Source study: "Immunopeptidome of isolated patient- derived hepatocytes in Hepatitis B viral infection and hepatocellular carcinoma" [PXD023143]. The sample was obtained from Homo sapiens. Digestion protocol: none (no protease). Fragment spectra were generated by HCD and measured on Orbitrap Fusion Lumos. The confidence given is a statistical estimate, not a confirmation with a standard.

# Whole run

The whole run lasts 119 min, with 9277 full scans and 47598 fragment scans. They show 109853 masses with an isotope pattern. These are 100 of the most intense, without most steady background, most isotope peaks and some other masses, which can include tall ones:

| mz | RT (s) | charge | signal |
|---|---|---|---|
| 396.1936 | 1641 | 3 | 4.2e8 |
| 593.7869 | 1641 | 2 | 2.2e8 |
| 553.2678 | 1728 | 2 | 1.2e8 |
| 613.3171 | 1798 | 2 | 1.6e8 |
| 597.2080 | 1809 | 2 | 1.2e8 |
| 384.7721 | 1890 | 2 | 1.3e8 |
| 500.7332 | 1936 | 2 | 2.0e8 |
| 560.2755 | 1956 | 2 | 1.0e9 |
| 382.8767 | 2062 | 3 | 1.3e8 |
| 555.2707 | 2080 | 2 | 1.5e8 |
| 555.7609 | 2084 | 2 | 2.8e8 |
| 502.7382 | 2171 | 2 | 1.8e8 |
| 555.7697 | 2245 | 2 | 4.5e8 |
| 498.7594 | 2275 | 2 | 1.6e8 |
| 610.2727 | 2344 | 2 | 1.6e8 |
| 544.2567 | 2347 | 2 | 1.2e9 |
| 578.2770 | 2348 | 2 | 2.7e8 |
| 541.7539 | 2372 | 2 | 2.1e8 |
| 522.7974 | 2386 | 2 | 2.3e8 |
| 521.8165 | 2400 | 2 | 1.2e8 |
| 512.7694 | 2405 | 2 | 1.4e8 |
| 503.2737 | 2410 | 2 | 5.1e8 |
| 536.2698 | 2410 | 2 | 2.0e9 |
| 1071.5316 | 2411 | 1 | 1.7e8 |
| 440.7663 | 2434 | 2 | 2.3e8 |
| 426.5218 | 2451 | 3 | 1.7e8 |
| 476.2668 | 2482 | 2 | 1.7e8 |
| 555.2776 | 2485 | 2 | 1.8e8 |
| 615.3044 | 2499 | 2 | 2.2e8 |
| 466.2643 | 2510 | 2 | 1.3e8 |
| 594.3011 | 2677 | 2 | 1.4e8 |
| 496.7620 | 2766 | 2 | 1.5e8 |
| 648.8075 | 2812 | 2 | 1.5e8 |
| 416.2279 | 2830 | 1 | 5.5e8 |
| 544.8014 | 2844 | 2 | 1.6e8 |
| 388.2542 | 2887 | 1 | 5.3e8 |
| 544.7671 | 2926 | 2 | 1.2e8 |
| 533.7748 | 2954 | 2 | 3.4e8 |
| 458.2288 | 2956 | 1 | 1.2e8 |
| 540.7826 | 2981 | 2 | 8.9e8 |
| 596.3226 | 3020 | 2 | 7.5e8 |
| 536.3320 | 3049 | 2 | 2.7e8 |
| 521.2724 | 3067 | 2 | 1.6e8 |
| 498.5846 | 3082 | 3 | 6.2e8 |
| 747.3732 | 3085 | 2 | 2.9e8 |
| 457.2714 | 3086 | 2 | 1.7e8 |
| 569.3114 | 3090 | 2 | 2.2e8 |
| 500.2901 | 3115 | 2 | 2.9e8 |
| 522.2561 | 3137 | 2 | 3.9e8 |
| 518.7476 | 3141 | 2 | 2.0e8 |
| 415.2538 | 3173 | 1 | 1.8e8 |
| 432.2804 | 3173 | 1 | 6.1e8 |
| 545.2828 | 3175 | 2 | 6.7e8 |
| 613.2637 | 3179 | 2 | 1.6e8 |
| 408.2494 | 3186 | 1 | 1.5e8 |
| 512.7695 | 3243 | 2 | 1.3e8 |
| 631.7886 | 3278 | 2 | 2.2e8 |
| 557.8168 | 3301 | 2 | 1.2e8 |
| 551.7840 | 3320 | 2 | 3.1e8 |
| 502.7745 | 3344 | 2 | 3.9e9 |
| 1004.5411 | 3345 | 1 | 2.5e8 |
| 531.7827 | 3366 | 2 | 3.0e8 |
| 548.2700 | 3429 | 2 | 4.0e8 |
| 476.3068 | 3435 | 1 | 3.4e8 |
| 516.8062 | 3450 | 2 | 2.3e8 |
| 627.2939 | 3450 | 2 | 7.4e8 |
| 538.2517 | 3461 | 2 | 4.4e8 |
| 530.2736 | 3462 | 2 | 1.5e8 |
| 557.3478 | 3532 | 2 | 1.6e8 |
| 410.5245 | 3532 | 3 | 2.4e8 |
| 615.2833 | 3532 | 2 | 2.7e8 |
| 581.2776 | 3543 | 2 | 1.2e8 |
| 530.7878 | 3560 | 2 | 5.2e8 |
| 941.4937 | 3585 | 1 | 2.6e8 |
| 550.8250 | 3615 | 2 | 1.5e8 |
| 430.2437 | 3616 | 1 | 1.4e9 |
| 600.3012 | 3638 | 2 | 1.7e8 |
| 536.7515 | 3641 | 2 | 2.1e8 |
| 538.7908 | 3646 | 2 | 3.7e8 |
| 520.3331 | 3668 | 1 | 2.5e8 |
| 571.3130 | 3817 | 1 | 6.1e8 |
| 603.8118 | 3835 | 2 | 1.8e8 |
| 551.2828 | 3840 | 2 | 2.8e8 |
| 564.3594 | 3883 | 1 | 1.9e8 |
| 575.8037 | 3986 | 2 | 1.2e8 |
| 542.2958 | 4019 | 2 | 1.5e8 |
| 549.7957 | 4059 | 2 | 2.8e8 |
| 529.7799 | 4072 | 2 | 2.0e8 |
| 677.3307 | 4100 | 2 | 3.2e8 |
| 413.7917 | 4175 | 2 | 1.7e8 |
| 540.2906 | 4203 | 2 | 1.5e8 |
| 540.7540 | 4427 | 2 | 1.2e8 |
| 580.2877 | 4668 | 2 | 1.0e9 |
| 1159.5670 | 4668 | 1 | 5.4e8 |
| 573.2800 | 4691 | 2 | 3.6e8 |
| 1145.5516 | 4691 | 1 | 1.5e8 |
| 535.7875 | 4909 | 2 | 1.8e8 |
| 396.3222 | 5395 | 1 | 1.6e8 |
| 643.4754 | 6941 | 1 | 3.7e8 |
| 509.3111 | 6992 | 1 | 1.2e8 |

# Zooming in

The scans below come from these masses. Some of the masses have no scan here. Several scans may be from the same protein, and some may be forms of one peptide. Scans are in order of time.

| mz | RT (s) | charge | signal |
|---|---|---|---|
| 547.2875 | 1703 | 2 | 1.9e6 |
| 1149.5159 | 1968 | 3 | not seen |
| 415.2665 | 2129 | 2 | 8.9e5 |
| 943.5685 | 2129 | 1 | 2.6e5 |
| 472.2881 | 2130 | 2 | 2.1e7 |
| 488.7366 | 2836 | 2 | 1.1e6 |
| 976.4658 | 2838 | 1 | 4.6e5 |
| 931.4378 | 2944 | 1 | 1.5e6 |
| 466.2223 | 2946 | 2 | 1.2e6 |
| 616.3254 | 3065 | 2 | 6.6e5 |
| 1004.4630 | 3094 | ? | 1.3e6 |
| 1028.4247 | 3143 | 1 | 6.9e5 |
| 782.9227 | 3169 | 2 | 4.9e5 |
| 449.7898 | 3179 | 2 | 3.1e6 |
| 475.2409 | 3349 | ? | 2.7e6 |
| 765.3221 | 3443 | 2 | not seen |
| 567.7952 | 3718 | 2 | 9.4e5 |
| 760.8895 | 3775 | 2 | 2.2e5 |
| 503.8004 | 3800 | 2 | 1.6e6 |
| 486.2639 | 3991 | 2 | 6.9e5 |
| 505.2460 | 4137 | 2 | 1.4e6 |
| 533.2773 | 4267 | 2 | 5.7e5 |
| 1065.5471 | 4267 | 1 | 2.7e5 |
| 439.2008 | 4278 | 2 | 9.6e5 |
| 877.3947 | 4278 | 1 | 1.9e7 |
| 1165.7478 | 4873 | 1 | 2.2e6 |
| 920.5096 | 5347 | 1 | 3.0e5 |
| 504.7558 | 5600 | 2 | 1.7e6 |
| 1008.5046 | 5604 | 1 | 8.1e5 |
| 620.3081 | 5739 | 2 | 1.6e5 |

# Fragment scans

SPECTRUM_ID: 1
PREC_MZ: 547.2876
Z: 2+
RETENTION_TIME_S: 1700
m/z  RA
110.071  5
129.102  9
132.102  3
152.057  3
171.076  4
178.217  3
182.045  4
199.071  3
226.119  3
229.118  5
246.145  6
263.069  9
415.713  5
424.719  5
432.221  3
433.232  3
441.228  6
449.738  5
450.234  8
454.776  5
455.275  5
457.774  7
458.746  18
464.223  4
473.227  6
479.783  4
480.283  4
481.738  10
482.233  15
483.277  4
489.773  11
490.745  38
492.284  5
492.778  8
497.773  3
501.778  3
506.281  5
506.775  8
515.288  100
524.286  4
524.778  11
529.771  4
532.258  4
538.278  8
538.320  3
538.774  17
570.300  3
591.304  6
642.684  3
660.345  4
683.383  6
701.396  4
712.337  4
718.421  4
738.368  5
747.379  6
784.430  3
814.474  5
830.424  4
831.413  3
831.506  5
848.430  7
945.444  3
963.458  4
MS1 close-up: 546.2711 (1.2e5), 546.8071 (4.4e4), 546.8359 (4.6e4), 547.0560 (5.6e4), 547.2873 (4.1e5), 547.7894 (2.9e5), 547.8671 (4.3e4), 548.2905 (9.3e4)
Match: DM(+15.99)LRKSTNL, 0.50; DM(+15.99)IRKSTNL, 0.50
The I/L forms fit the peaks equally well.
From: Exocyst complex component 6B (EXOC6B, Q9Y2D4) (or a close relative)
Peak identities (first sequence): y1 (132.102), b2-CH4SO (199.071), y2-NH3 (229.118), y2 (246.145), b2 (263.069), b7-H2O 2+ (415.713), b7 2+ (424.719), y8-CH4SO 2+ (457.774), b8-NH3 2+ (473.227), b8 2+ (481.738), y8 2+ (489.773), prec-CH4SO 2+ (515.288), b4 (532.258), prec-H2O 2+ (538.278), prec-NH3 2+ (538.774), b5 (660.345), b6-CH4SO (683.383), y6-NH3 (701.396), y6 (718.421), b6 (747.379), b7-CH4SO (784.430), y7-NH3 (814.474), b7-H2O (830.424), y7 (831.506), b7 (848.430), b8-NH3 (945.444)

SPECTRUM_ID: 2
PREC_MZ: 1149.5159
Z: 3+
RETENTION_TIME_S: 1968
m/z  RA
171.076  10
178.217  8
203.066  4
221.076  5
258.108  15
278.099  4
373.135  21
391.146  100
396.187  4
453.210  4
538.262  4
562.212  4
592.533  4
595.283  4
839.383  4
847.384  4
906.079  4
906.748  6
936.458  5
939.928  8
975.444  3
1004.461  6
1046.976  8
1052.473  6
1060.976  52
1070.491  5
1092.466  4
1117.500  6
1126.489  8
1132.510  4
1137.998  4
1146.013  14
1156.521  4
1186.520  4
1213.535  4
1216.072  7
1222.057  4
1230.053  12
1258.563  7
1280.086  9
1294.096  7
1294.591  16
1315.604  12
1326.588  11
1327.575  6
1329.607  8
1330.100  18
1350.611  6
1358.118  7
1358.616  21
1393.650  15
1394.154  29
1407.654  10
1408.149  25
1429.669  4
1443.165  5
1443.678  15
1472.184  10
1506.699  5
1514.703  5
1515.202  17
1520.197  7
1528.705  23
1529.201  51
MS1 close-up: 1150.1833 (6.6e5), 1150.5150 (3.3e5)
Match: no peptide assigned

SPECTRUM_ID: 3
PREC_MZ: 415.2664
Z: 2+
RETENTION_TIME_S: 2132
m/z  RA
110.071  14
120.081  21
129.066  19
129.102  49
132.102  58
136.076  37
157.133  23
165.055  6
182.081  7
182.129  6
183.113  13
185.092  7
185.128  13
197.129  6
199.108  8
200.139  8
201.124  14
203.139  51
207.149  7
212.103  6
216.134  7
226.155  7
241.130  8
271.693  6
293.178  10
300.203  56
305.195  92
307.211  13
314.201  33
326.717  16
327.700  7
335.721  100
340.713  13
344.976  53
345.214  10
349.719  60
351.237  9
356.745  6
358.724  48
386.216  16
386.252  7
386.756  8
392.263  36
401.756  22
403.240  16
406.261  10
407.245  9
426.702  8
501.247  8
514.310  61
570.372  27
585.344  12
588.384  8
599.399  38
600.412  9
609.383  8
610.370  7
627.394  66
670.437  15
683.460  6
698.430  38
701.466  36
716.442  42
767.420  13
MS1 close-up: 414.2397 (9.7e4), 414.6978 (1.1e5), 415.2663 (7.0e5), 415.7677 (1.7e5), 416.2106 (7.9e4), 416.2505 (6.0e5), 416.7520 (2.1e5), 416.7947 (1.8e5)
Match: GATRKLAL, 0.90; QTRKLAI, 0.05
Different peptides fit this precursor.
From: DnaJ homolog subfamily A member 1 (DNAJA1, P31689)
Peak identities (first sequence): b2 (129.066), y1 (132.102), y2-H2O (185.128), y2 (203.139), b3-H2O (212.103), b6-H2O 2+ (305.195), b6 2+ (314.201), b7-H2O 2+ (340.713), b7 2+ (349.719), y6 2+ (351.237), b4 (386.216), TRK internal (386.252), y7 2+ (386.756), prec-H2O 2+ (406.261), b5 (514.310), a6 (599.399), b6-H2O (609.383), b6-NH3 (610.370), b6 (627.394), a7 (670.437), y6-H2O (683.460), b7 (698.430), y6 (701.466)

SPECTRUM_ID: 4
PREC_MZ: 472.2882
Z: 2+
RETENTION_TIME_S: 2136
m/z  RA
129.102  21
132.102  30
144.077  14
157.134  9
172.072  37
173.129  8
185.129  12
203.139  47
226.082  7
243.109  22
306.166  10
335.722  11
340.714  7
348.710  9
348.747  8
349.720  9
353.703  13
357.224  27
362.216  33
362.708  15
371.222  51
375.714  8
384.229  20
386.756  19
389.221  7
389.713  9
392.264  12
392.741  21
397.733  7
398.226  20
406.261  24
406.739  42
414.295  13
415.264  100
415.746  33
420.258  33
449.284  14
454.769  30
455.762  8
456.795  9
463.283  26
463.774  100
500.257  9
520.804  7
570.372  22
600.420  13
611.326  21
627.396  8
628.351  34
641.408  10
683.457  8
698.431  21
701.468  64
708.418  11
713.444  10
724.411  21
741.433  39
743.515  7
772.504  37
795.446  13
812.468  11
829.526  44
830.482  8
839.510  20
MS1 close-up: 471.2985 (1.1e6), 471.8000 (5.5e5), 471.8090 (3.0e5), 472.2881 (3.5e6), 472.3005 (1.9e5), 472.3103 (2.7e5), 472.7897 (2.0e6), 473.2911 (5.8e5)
Against scan 3, this peptide measures about 114.04 Da heavier. Shared peaks include that scan's y1, y2, y6 and y7 2+. Moved by the same mass, divided by the ion's charge: that scan's b2 to 243.109 (b3 here), b4 to 500.257 (b5 here), b5 to 628.351 (b6 here), b6 to 741.433 (b7 here), b6 2+ to 371.222 (b7 2+ here).
Match: NGATRKLAL, 0.99
From: DnaJ homolog subfamily A member 1 (DNAJA1, P31689)
Peak identities: y1 (132.102), a2 (144.077), b2 (172.072), y2-H2O (185.129), y2 (203.139), b3-NH3 (226.082), b3 (243.109), b6-NH3 2+ (306.166), b7-H2O 2+ (362.216), b7-NH3 2+ (362.708), b7 2+ (371.222), y7 2+ (386.756), b8-H2O 2+ (397.733), b8-NH3 2+ (398.226), y8-H2O 2+ (406.261), b8 2+ (406.739), y8 2+ (415.264), prec-H2O 2+ (463.283), prec-NH3 2+ (463.774), b5 (500.257), y5 (600.420), b6-NH3 (611.326), b6 (628.351), y6-H2O (683.457), y6 (701.468), a7 (713.444), b7-NH3 (724.411), b7 (741.433), y7 (772.504), b8-NH3 (795.446), b8 (812.468), y8 (829.526)

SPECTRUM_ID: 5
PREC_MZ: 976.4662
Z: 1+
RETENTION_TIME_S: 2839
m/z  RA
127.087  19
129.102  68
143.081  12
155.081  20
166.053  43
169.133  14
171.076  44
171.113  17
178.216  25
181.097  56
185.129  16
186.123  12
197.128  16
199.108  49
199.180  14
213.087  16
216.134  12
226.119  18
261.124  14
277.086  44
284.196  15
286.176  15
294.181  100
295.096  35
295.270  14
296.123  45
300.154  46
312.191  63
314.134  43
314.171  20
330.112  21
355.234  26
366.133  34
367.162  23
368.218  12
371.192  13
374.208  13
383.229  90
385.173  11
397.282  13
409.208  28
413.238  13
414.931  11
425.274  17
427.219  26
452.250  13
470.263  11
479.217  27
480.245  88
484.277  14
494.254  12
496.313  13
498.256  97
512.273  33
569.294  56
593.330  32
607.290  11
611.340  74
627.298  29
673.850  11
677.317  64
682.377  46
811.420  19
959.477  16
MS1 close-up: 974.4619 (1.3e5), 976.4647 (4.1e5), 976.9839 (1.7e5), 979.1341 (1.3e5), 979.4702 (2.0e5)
Match: IADPTLAEM(+15.99), 0.99
From: Pyridoxal-dependent decarboxylase domain-containing protein 1 (PDXDC1, Q6P996) (or a close relative)
Peak identities: y1 (166.053), b2 (185.129), y2-H2O (277.086), TLA internal (286.176), PTL-H2O internal (294.181), y2 (295.096), DPT-H2O internal (296.123), b3 (300.154), PTL internal (312.191), DPT internal (314.134), LAE internal (314.171), y3 (366.133), PTLA internal (383.229), ADPT internal (385.173), DPTL internal (427.219), a5 (470.263), y4 (479.217), b5-H2O (480.245), b5 (498.256), PTLAE internal (512.273), b6-H2O (593.330), b6 (611.340), y6 (677.317), b7 (682.377), b8 (811.420)

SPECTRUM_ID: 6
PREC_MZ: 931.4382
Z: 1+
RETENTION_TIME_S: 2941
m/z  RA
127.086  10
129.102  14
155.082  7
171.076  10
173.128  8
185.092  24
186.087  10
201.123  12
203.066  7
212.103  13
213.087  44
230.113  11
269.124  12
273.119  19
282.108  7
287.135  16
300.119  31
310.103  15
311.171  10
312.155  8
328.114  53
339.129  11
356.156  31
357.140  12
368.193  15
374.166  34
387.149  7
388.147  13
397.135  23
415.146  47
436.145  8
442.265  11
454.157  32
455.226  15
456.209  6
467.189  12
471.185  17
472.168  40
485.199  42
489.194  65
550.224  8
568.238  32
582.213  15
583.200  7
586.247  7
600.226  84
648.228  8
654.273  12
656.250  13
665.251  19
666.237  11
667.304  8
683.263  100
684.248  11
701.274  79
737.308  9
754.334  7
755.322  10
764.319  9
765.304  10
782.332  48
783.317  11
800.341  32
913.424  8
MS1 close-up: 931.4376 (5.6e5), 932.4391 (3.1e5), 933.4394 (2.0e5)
Match: DPDSGQTVL, 0.99
From: Ribosome-releasing factor 2, mitochondrial (GFM2, Q969S9)
Peak identities: TV-CO internal (173.128), a2 (185.092), GQ internal (186.087), TV internal (201.123), DS internal (203.066), QT-H2O internal (212.103), b2 (213.087), QT internal (230.113), GQT-H2O internal (269.124), SGQ internal (273.119), GQT internal (287.135), a3 (300.119), b3 (328.114), PDSG internal (357.140), SGQT internal (374.166), a4 (387.149), DSGQ internal (388.147), b4-H2O (397.135), b4 (415.146), y4-H2O (442.265), b5-H2O (454.157), b5 (472.168), PDSGQ internal (485.199), b6-H2O (582.213), b6-NH3 (583.200), PDSGQT internal (586.247), b6 (600.226), b7-H2O (683.263), b7-NH3 (684.248), b7 (701.274), b8-H2O (782.332), b8-NH3 (783.317), b8 (800.341), prec-H2O (913.424)

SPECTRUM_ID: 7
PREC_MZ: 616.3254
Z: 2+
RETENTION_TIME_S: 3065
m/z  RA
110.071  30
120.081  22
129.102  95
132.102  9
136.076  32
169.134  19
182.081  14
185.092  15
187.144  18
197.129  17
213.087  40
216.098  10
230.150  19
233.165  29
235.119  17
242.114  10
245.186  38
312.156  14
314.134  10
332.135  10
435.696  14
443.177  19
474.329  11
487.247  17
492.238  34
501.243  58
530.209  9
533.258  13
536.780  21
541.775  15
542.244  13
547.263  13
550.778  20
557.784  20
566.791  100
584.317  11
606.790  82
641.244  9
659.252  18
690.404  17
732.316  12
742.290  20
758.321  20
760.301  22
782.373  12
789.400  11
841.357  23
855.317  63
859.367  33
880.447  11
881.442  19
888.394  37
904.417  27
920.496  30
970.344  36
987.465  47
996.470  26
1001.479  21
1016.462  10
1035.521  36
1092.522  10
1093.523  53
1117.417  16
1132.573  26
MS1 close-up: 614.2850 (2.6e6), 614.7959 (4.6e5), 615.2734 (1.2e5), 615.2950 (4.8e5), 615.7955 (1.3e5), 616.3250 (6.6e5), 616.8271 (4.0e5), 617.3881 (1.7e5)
Match: VPDTESETKIL, 0.99
From: Complement C3 (C3, Q2UVX4, Bos taurus), a common contaminant
Peak identities: y1 (132.102), a2 (169.134), b2 (197.129), y2 (245.186), b3 (312.156), PDT internal (314.134), PDTE internal (443.177), y4 (474.329), PDTES internal (530.209), b10-H2O 2+ (541.775), b5 (542.244), b10 2+ (550.778), y10-H2O 2+ (557.784), y10 2+ (566.791), PDTESE internal (659.252), y6 (690.404), b7 (758.321), b8-H2O (841.357), b8 (859.367), y8 (920.496), b9 (987.465), y9 (1035.521), y10 (1132.573)

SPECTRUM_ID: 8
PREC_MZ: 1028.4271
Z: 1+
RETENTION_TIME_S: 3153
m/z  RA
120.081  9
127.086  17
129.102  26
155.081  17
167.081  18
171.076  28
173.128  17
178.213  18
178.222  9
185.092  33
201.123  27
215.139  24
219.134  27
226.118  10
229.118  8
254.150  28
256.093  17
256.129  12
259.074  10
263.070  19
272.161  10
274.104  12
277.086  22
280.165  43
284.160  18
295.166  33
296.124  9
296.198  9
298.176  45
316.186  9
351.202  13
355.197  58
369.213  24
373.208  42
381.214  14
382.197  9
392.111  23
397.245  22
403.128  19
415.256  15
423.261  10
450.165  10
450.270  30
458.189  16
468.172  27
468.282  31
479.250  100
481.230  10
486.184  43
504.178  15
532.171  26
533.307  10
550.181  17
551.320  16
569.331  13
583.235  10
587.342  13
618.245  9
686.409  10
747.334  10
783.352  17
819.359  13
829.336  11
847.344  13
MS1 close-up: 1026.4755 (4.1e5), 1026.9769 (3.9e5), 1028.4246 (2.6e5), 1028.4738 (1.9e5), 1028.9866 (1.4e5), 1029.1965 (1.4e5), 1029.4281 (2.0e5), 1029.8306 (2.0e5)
Match: GTDM(+15.99)EPSLY, 0.99
From: DNA polymerase alpha catalytic subunit (POLA1, P09884)
Peak identities: b3 (274.104), y2 (295.166), y3 (382.197), b4-H2O (403.128), y4 (479.250), b5-CH4SO (486.184), b5-H2O (532.171), b5 (550.181), b6-CH4SO (583.235), b8-CH4SO (783.352), a8 (819.359), b8-H2O (829.336), b8 (847.344)

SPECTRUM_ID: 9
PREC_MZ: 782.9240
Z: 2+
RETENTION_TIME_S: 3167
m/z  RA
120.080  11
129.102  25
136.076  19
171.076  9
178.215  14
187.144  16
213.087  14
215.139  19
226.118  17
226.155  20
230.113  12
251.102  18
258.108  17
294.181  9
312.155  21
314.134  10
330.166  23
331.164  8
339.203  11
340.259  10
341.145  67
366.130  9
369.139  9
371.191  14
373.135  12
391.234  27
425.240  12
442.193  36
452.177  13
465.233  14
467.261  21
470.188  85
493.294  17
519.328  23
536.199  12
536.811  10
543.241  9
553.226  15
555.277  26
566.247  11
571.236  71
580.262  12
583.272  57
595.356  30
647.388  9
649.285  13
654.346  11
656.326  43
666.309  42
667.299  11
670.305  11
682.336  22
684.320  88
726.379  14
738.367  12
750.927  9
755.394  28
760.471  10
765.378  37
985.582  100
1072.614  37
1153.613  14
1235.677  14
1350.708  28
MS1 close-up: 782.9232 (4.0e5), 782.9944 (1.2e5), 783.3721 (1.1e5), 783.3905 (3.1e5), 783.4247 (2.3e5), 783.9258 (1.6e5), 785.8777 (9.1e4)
Match: LTDYSPQLQKPKF, 0.99
From: Ornithine transcarbamylase, mitochondrial (OTC, P00480)
Peak identities: immonium F (120.080), immonium Y (136.076), a2 (187.144), b2 (215.139), y2 (294.181), b3-H2O (312.155), b3 (330.166), PQL internal (339.203), DYS internal (366.130), y3 (391.234), PQLQ internal (467.261), y8 2+ (493.294), y4 (519.328), y9 2+ (536.811), b5 (580.262), PQLQK internal (595.356), y5 (647.388), y12 2+ (726.379), y6 (760.471), y8 (985.582), y9 (1072.614), y10 (1235.677), y11 (1350.708)

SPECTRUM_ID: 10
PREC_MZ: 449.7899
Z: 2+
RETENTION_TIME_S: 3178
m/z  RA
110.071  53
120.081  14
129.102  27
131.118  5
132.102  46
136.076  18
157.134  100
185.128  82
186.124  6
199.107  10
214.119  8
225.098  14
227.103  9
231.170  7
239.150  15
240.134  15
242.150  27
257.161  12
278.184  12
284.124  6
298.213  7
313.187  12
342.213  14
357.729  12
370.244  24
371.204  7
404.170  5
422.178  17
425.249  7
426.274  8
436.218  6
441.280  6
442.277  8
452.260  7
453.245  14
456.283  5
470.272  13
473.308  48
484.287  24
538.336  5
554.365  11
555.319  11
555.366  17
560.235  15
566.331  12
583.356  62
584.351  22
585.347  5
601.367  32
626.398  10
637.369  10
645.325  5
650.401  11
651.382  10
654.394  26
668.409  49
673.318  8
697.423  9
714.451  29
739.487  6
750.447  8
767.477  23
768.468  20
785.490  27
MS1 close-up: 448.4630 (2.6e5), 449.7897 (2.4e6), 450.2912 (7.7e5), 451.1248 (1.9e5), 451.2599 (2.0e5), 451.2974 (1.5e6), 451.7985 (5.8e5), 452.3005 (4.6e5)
Match: LALQKNVI, 0.99
From: DnaJ homolog subfamily A member 1 (DNAJA1, P31689) (or a close relative)
Peak identities: y1 (132.102), a2 (157.134), b2 (185.128), NV-CO internal (186.124), NV internal (214.119), y2 (231.170), LQ internal (242.150), QK internal (257.161), b3 (298.213), ALQ internal (313.187), KNV internal (342.213), y6 2+ (357.729), LQK internal (370.244), QKN internal (371.204), b4 (426.274), prec-NH3 2+ (441.280), y4-NH3 (456.283), QKNV internal (470.272), y4 (473.308), LQKN internal (484.287), b5 (554.365), y5 (601.367), b6-H2O (650.401), b6-NH3 (651.382), b6 (668.409), y6-NH3 (697.423), y6 (714.451), a7 (739.487), b7-NH3 (750.447), b7 (767.477), y7-NH3 (768.468), y7 (785.490)

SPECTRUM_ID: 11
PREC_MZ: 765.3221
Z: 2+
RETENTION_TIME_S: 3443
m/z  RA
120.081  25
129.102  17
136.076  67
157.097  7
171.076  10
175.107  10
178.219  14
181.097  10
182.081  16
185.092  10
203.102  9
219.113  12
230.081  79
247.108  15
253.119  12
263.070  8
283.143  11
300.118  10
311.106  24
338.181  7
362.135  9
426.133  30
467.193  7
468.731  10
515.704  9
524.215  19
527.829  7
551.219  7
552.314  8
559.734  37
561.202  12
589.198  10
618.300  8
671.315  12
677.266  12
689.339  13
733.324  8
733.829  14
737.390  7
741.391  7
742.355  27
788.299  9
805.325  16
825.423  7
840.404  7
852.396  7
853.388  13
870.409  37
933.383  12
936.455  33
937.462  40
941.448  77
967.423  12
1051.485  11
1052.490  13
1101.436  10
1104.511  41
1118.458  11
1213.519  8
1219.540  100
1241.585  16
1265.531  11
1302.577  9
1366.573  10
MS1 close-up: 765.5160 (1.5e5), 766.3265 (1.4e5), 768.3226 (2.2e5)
Match: YM(+15.99)DYAQARFDAY, 0.99
From: Choline kinase alpha (CHKA, P35790)
Peak identities: immonium F (120.081), immonium Y (136.076), y1 (182.081), b2-CH4SO (247.108), y2 (253.119), M(+15.99)D internal (263.070), b2 (311.106), b3-CH4SO (362.135), b3 (426.133), a4 (561.202), b4 (589.198), y5 (671.315), prec-CH4SO 2+ (733.324), prec-CH4SO 2+ isotope (733.829), y6 (742.355), b6 (788.299), y7-H2O (852.396), y7-NH3 (853.388), y7 (870.409), y8 (941.448), y9 (1104.511), y10 (1219.540), y11-CH4SO (1302.577), y11 (1366.573)

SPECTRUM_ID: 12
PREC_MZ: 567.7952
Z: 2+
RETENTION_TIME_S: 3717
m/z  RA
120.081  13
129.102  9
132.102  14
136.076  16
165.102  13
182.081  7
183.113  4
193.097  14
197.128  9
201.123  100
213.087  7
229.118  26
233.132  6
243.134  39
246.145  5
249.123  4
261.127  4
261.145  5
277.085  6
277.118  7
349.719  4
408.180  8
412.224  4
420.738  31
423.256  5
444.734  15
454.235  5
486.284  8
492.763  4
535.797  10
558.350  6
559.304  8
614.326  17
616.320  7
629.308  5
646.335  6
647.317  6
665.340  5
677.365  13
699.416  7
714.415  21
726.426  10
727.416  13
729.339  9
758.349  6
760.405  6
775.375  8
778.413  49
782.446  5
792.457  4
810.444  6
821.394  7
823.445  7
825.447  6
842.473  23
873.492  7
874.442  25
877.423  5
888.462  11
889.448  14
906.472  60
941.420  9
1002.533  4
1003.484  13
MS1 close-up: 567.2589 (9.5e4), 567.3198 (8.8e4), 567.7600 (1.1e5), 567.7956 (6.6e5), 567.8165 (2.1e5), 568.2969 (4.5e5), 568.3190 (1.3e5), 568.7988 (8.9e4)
Match: DLQTRIM(+15.99)EL, 0.99
From: Golgi membrane protein 1 (GOLM1, Q8NBJ4)
Peak identities: y1 (132.102), a2 (201.123), b2 (229.118), IM(+15.99)-CO internal (233.132), y2-H2O (243.134), IM(+15.99) internal (261.127), y2 (261.145), M(+15.99)E internal (277.085), y3 (408.180), y7-H2O 2+ (444.734), prec-CH4SO 2+ (535.797), b5 (614.326), y5 (677.365), a6 (699.416), y6-CH4SO (714.415), b6 (727.416), y6-H2O (760.405), y6 (778.413), b7-CH4SO (810.444), y7-CH4SO (842.473), b7 (874.442), y7-H2O (888.462), y7-NH3 (889.448), y7 (906.472), y8-NH3 (1002.533), b8 (1003.484)

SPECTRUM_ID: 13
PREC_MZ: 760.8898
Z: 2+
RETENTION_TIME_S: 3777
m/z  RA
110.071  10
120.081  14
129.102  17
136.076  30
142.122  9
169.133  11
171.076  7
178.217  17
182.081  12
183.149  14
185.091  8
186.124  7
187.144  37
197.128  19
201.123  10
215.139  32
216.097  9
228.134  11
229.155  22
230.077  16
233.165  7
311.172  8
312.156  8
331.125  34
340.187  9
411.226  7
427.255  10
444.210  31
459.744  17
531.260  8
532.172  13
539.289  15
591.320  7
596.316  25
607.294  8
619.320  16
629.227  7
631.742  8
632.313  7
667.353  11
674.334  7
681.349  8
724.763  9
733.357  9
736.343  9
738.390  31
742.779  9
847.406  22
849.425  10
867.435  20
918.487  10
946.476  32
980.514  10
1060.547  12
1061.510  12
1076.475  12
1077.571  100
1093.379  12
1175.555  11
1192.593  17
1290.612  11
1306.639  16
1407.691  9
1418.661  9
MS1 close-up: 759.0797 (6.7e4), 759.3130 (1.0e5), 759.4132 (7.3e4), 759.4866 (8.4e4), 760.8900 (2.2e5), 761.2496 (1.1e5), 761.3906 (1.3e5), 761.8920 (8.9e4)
Match: LTNDPLEAAHGGNVL, 0.99
From: Ornithine transcarbamylase, mitochondrial (OTC, P00480)
Peak identities: immonium H (110.071), a2 (187.144), b2-H2O (197.128), b2 (215.139), TN internal (216.097), ND internal (230.077), b3-H2O (311.172), b3-NH3 (312.156), TND internal (331.125), PLE internal (340.187), PLEA internal (411.226), b4 (444.210), y11 2+ (539.289), y6 (596.316), PLEAAH internal (619.320), y7 (667.353), y8 (738.390), y9-H2O (849.425), y9 (867.435), y10 (980.514), y11-NH3 (1060.547), y11 (1077.571), y12 (1192.593), b13 (1290.612), y13 (1306.639), y14 (1407.691)

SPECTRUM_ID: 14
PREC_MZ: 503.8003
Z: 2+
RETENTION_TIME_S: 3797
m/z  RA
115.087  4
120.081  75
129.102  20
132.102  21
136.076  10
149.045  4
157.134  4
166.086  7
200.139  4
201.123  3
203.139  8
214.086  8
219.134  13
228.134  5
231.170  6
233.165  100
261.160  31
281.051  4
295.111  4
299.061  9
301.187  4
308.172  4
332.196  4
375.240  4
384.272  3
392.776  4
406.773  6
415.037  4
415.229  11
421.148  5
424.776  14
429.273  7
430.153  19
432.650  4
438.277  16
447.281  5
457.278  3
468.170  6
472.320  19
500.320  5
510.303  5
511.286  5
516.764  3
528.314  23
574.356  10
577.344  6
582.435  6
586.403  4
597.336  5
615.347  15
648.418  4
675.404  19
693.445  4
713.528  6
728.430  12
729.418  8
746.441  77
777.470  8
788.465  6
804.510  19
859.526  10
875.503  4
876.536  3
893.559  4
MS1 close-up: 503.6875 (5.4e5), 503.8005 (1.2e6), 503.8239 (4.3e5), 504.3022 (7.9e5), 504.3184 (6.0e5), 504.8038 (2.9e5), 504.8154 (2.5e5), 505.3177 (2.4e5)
Match: FLATKNLSL, 0.99
From: Phosphopentomutase (PGM2, Q96G03)
Peak identities: immonium F (120.081), y1 (132.102), NL-CO internal (200.139), y2-H2O (201.123), y2 (219.134), NL internal (228.134), a2 (233.165), b2 (261.160), ATK internal (301.187), b3 (332.196), b4-H2O (415.229), TKNL internal (457.278), y5 (574.356), y6 (675.404), y7-H2O (728.430), y7-NH3 (729.418), y7 (746.441), b7 (788.465), y8 (859.526), b8 (875.503)

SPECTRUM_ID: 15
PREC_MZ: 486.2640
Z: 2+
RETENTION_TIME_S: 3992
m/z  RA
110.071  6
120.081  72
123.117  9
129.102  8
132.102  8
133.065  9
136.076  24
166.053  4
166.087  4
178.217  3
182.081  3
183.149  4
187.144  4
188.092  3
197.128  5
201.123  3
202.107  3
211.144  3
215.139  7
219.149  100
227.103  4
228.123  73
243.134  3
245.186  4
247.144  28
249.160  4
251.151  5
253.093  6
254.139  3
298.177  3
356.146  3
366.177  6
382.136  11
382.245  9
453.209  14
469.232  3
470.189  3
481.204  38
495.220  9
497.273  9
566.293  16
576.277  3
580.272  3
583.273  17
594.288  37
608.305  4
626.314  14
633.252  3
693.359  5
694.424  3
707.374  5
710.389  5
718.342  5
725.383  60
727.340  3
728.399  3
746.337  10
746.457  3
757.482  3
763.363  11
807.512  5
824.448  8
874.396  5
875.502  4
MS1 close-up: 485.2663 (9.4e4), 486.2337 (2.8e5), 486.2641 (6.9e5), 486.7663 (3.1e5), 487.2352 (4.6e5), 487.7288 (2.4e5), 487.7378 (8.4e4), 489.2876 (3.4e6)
Match: FVVEDHIL, 0.99
From: Exocyst complex component 6B (EXOC6B, Q9Y2D4) (or a close relative)
Peak identities: immonium H (110.071), immonium F (120.081), y1 (132.102), a2 (219.149), y2 (245.186), b2 (247.144), HI internal (251.151), DH internal (253.093), DHI internal (366.177), EDH internal (382.136), y3 (382.245), VEDH internal (481.204), EDHI internal (495.220), y4 (497.273), y5-H2O (608.305), y5 (626.314), y6-H2O (707.374), y6 (725.383), b6 (727.340), y7 (824.448)

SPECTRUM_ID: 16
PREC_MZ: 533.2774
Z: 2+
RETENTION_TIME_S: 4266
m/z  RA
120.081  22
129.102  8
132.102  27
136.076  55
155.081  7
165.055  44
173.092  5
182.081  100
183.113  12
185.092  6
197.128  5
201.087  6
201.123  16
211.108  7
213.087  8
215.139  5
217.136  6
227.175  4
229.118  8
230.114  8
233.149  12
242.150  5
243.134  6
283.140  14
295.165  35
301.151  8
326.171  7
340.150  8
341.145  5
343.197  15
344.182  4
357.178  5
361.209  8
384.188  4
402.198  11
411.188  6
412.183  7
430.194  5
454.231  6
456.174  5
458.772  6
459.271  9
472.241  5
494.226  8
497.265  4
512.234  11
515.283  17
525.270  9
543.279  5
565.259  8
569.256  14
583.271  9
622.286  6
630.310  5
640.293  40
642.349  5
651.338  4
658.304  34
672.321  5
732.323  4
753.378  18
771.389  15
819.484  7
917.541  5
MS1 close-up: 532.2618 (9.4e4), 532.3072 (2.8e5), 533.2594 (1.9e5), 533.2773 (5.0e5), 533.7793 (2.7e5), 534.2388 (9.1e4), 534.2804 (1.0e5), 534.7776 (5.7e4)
Match: EVEATAGLLY, 0.90
From: Pyridoxal-dependent decarboxylase domain-containing protein 1 (PDXDC1, Q6P996)
Peak identities: immonium Y (136.076), AT-H2O internal (155.081), AT internal (173.092), y1 (182.081), EA internal (201.087), a2 (201.123), b2-H2O (211.108), LL internal (227.175), b2 (229.118), TAG internal (230.114), AGL internal (242.150), y2 (295.165), ATAG internal (301.151), b3-H2O (340.150), TAGL internal (343.197), b4-H2O (411.188), b5-H2O (512.234), b6-H2O (583.271), a7 (630.310), b7-H2O (640.293), b7 (658.304), b8-H2O (753.378), b8 (771.389)

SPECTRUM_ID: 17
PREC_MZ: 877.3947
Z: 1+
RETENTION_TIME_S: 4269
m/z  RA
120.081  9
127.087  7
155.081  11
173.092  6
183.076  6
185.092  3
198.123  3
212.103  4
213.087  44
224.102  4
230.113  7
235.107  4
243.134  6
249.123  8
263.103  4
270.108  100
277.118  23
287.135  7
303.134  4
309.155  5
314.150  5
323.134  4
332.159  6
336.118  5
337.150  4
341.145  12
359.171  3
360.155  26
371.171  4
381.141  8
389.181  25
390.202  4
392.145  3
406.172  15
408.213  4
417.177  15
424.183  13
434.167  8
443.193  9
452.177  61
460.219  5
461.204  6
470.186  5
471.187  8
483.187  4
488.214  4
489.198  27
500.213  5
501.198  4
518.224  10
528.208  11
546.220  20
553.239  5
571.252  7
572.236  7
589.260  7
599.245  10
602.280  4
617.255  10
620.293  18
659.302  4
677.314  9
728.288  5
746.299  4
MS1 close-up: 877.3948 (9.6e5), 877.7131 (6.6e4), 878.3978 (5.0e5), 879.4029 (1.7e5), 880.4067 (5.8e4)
Match: EAGPDFEL, 0.99
From: Rhotekin (RTKN, Q9BST9)
Peak identities: immonium F (120.081), a2 (173.092), a3 (230.113), y2-H2O (243.134), GPD internal (270.108), b4-H2O (337.150), AGPD internal (341.145), PDF internal (360.155), y3-H2O (390.202), DFE internal (392.145), y3 (408.213), GPDF internal (417.177), b5-H2O (452.177), b5 (470.186), PDFE internal (489.198), a6 (589.260), b6-H2O (599.245), y5-H2O (602.280), b6 (617.255), y5 (620.293), y6-H2O (659.302), y6 (677.314), b7-H2O (728.288), b7 (746.299)

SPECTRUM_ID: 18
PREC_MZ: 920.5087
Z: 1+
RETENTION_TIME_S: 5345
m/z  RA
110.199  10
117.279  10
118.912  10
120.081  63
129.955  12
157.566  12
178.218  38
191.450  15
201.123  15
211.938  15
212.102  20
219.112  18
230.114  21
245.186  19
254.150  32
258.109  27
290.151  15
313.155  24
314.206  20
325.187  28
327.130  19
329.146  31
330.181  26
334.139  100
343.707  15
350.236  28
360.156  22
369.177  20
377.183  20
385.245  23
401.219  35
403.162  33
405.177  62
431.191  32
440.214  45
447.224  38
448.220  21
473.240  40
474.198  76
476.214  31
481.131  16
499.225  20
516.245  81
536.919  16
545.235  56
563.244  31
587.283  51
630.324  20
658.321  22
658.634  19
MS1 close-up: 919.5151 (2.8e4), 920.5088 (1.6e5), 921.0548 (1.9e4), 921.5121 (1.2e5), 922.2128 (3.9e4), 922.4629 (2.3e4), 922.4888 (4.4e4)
Match: FADAASLLL, 0.99
From: Nuclear pore complex protein Nup85 (NUP85, Q9BW27)
Peak identities: immonium F (120.081), AAS-H2O internal (212.102), b2 (219.112), AAS internal (230.114), y2 (245.186), ADA internal (258.109), SLL internal (314.206), ADAA internal (329.146), b3 (334.139), a4 (377.183), ASLL internal (385.245), b4 (405.177), a5 (448.220), b5 (476.214), b6-H2O (545.235), b6 (563.244), b7-H2O (658.321)

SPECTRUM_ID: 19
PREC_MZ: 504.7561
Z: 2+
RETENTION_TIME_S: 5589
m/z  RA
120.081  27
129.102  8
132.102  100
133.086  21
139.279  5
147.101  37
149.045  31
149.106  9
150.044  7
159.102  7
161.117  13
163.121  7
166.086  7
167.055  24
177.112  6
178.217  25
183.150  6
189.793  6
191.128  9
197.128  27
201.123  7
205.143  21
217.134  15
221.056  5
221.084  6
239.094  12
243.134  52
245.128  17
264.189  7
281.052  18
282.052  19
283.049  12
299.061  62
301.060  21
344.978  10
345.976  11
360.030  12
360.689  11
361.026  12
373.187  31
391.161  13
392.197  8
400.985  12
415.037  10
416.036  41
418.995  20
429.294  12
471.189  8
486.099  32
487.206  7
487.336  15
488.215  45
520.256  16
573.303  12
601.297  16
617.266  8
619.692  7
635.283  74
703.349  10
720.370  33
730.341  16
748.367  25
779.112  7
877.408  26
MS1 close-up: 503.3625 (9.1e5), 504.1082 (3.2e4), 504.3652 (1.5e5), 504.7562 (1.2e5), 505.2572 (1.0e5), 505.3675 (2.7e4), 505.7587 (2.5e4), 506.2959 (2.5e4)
Match: FPFQDIEL, 0.98
From: Exocyst complex component 6B (EXOC6B, Q9Y2D4)
Peak identities: immonium F (120.081), y1 (132.102), a2 (217.134), y2-H2O (243.134), b2 (245.128), PFQ internal (373.187), FQD internal (391.161), b3 (392.197), PFQD internal (488.215), b4 (520.256), PFQDI internal (601.297), b5-H2O (617.266), b5 (635.283), a6 (720.370), PFQDIE internal (730.341), b6 (748.367), b7 (877.408)

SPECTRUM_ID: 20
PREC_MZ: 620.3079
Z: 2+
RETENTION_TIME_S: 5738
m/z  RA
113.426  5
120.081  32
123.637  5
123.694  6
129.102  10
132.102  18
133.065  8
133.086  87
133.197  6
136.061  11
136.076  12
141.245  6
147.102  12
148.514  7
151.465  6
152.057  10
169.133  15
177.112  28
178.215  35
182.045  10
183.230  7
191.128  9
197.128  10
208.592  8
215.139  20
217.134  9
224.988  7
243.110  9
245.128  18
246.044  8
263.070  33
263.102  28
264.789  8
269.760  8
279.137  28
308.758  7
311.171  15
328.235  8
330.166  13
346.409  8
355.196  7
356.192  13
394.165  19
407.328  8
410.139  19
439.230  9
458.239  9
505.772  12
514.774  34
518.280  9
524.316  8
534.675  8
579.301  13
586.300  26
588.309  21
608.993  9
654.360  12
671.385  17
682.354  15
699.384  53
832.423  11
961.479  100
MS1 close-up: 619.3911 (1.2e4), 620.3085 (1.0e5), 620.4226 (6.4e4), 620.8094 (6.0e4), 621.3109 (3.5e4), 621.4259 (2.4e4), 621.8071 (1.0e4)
Match: FPVNQLFDM(+15.99)L, 0.99
From: Exocyst complex component 6B (EXOC6B, Q9Y2D4)
Peak identities: immonium F (120.081), y1 (132.102), y2-CH4SO (215.139), a2 (217.134), b2 (245.128), y2 (279.137), PVN internal (311.171), y3-CH4SO (330.166), NQL internal (356.192), y3 (394.165), FDM(+15.99) internal (410.139), PVNQ internal (439.230), b4 (458.239), b5 (586.300), prec-CH4SO 2+ (588.309), a6 (671.385), b6-NH3 (682.354), b6 (699.384), y7-CH4SO (832.423), b8 (961.479)

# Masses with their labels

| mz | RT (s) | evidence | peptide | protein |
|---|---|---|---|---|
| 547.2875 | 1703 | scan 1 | DM(+15.99)LRKSTNL (I or L uncertain) | EXOC6B (or a close relative) |
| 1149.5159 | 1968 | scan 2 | not assigned | - |
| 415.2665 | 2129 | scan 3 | GATRKLAL | DNAJA1 |
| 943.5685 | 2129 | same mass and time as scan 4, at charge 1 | NGATRKLAL | DNAJA1 |
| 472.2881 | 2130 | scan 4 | NGATRKLAL | DNAJA1 |
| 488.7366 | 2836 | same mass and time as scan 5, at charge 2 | IADPTLAEM(+15.99) | PDXDC1 (or a close relative) |
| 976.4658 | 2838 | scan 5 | IADPTLAEM(+15.99) | PDXDC1 (or a close relative) |
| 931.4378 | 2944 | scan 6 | DPDSGQTVL | GFM2 |
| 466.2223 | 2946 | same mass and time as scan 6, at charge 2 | DPDSGQTVL | GFM2 |
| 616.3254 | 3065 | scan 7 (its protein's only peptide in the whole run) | VPDTESETKIL | C3 of Bos taurus, a contaminant (rests on one peptide) |
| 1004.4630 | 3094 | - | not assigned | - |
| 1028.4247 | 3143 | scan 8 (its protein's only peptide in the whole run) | GTDM(+15.99)EPSLY | POLA1 (rests on one peptide) |
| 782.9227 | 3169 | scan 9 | LTDYSPQLQKPKF | OTC |
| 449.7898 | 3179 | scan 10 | LALQKNVI | DNAJA1 (or a close relative) |
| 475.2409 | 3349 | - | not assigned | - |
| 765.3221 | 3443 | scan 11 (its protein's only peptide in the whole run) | YM(+15.99)DYAQARFDAY | CHKA (rests on one peptide) |
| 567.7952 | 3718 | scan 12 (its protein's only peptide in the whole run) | DLQTRIM(+15.99)EL | GOLM1 (rests on one peptide) |
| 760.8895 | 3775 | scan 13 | LTNDPLEAAHGGNVL | OTC |
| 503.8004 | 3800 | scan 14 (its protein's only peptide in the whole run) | FLATKNLSL | PGM2 (rests on one peptide) |
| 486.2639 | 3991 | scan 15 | FVVEDHIL | EXOC6B (or a close relative) |
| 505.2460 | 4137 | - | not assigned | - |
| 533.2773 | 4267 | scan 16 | EVEATAGLLY | PDXDC1 |
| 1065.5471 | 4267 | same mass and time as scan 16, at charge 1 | EVEATAGLLY | PDXDC1 |
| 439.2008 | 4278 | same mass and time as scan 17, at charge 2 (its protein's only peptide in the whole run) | EAGPDFEL | RTKN (rests on one peptide) |
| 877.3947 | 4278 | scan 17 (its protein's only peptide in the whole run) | EAGPDFEL | RTKN (rests on one peptide) |
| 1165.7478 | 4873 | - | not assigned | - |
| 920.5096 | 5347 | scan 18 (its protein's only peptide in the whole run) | FADAASLLL | NUP85 (rests on one peptide) |
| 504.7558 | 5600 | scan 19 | FPFQDIEL | EXOC6B |
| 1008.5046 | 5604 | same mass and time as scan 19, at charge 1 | FPFQDIEL | EXOC6B |
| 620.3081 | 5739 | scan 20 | FPVNQLFDM(+15.99)L | EXOC6B |

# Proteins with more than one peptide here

- Scans 1, 15, 19 and 20: 4 peptides of Exocyst complex component 6B (EXOC6B, Q9Y2D4). These scans cover residues 351-358, 417-426, 472-479 and 524-532 of its 811 residues. 2 of the peptides could also come from a close relative.
- Scans 3, 4 and 10: 3 peptides of DnaJ homolog subfamily A member 1 (DNAJA1, P31689). These scans cover residues 120-133 of its 397 residues. 1 of the peptides could also come from a close relative.
- Scans 5 and 16: 2 peptides of Pyridoxal-dependent decarboxylase domain-containing protein 1 (PDXDC1, Q6P996). These scans cover residues 8-16 and 502-511 of its 788 residues. 1 of the peptides could also come from a close relative.
- Scans 9 and 13: 2 peptides of Ornithine transcarbamylase, mitochondrial (OTC, P00480). These scans cover residues 246-260 and 342-354 of its 354 residues.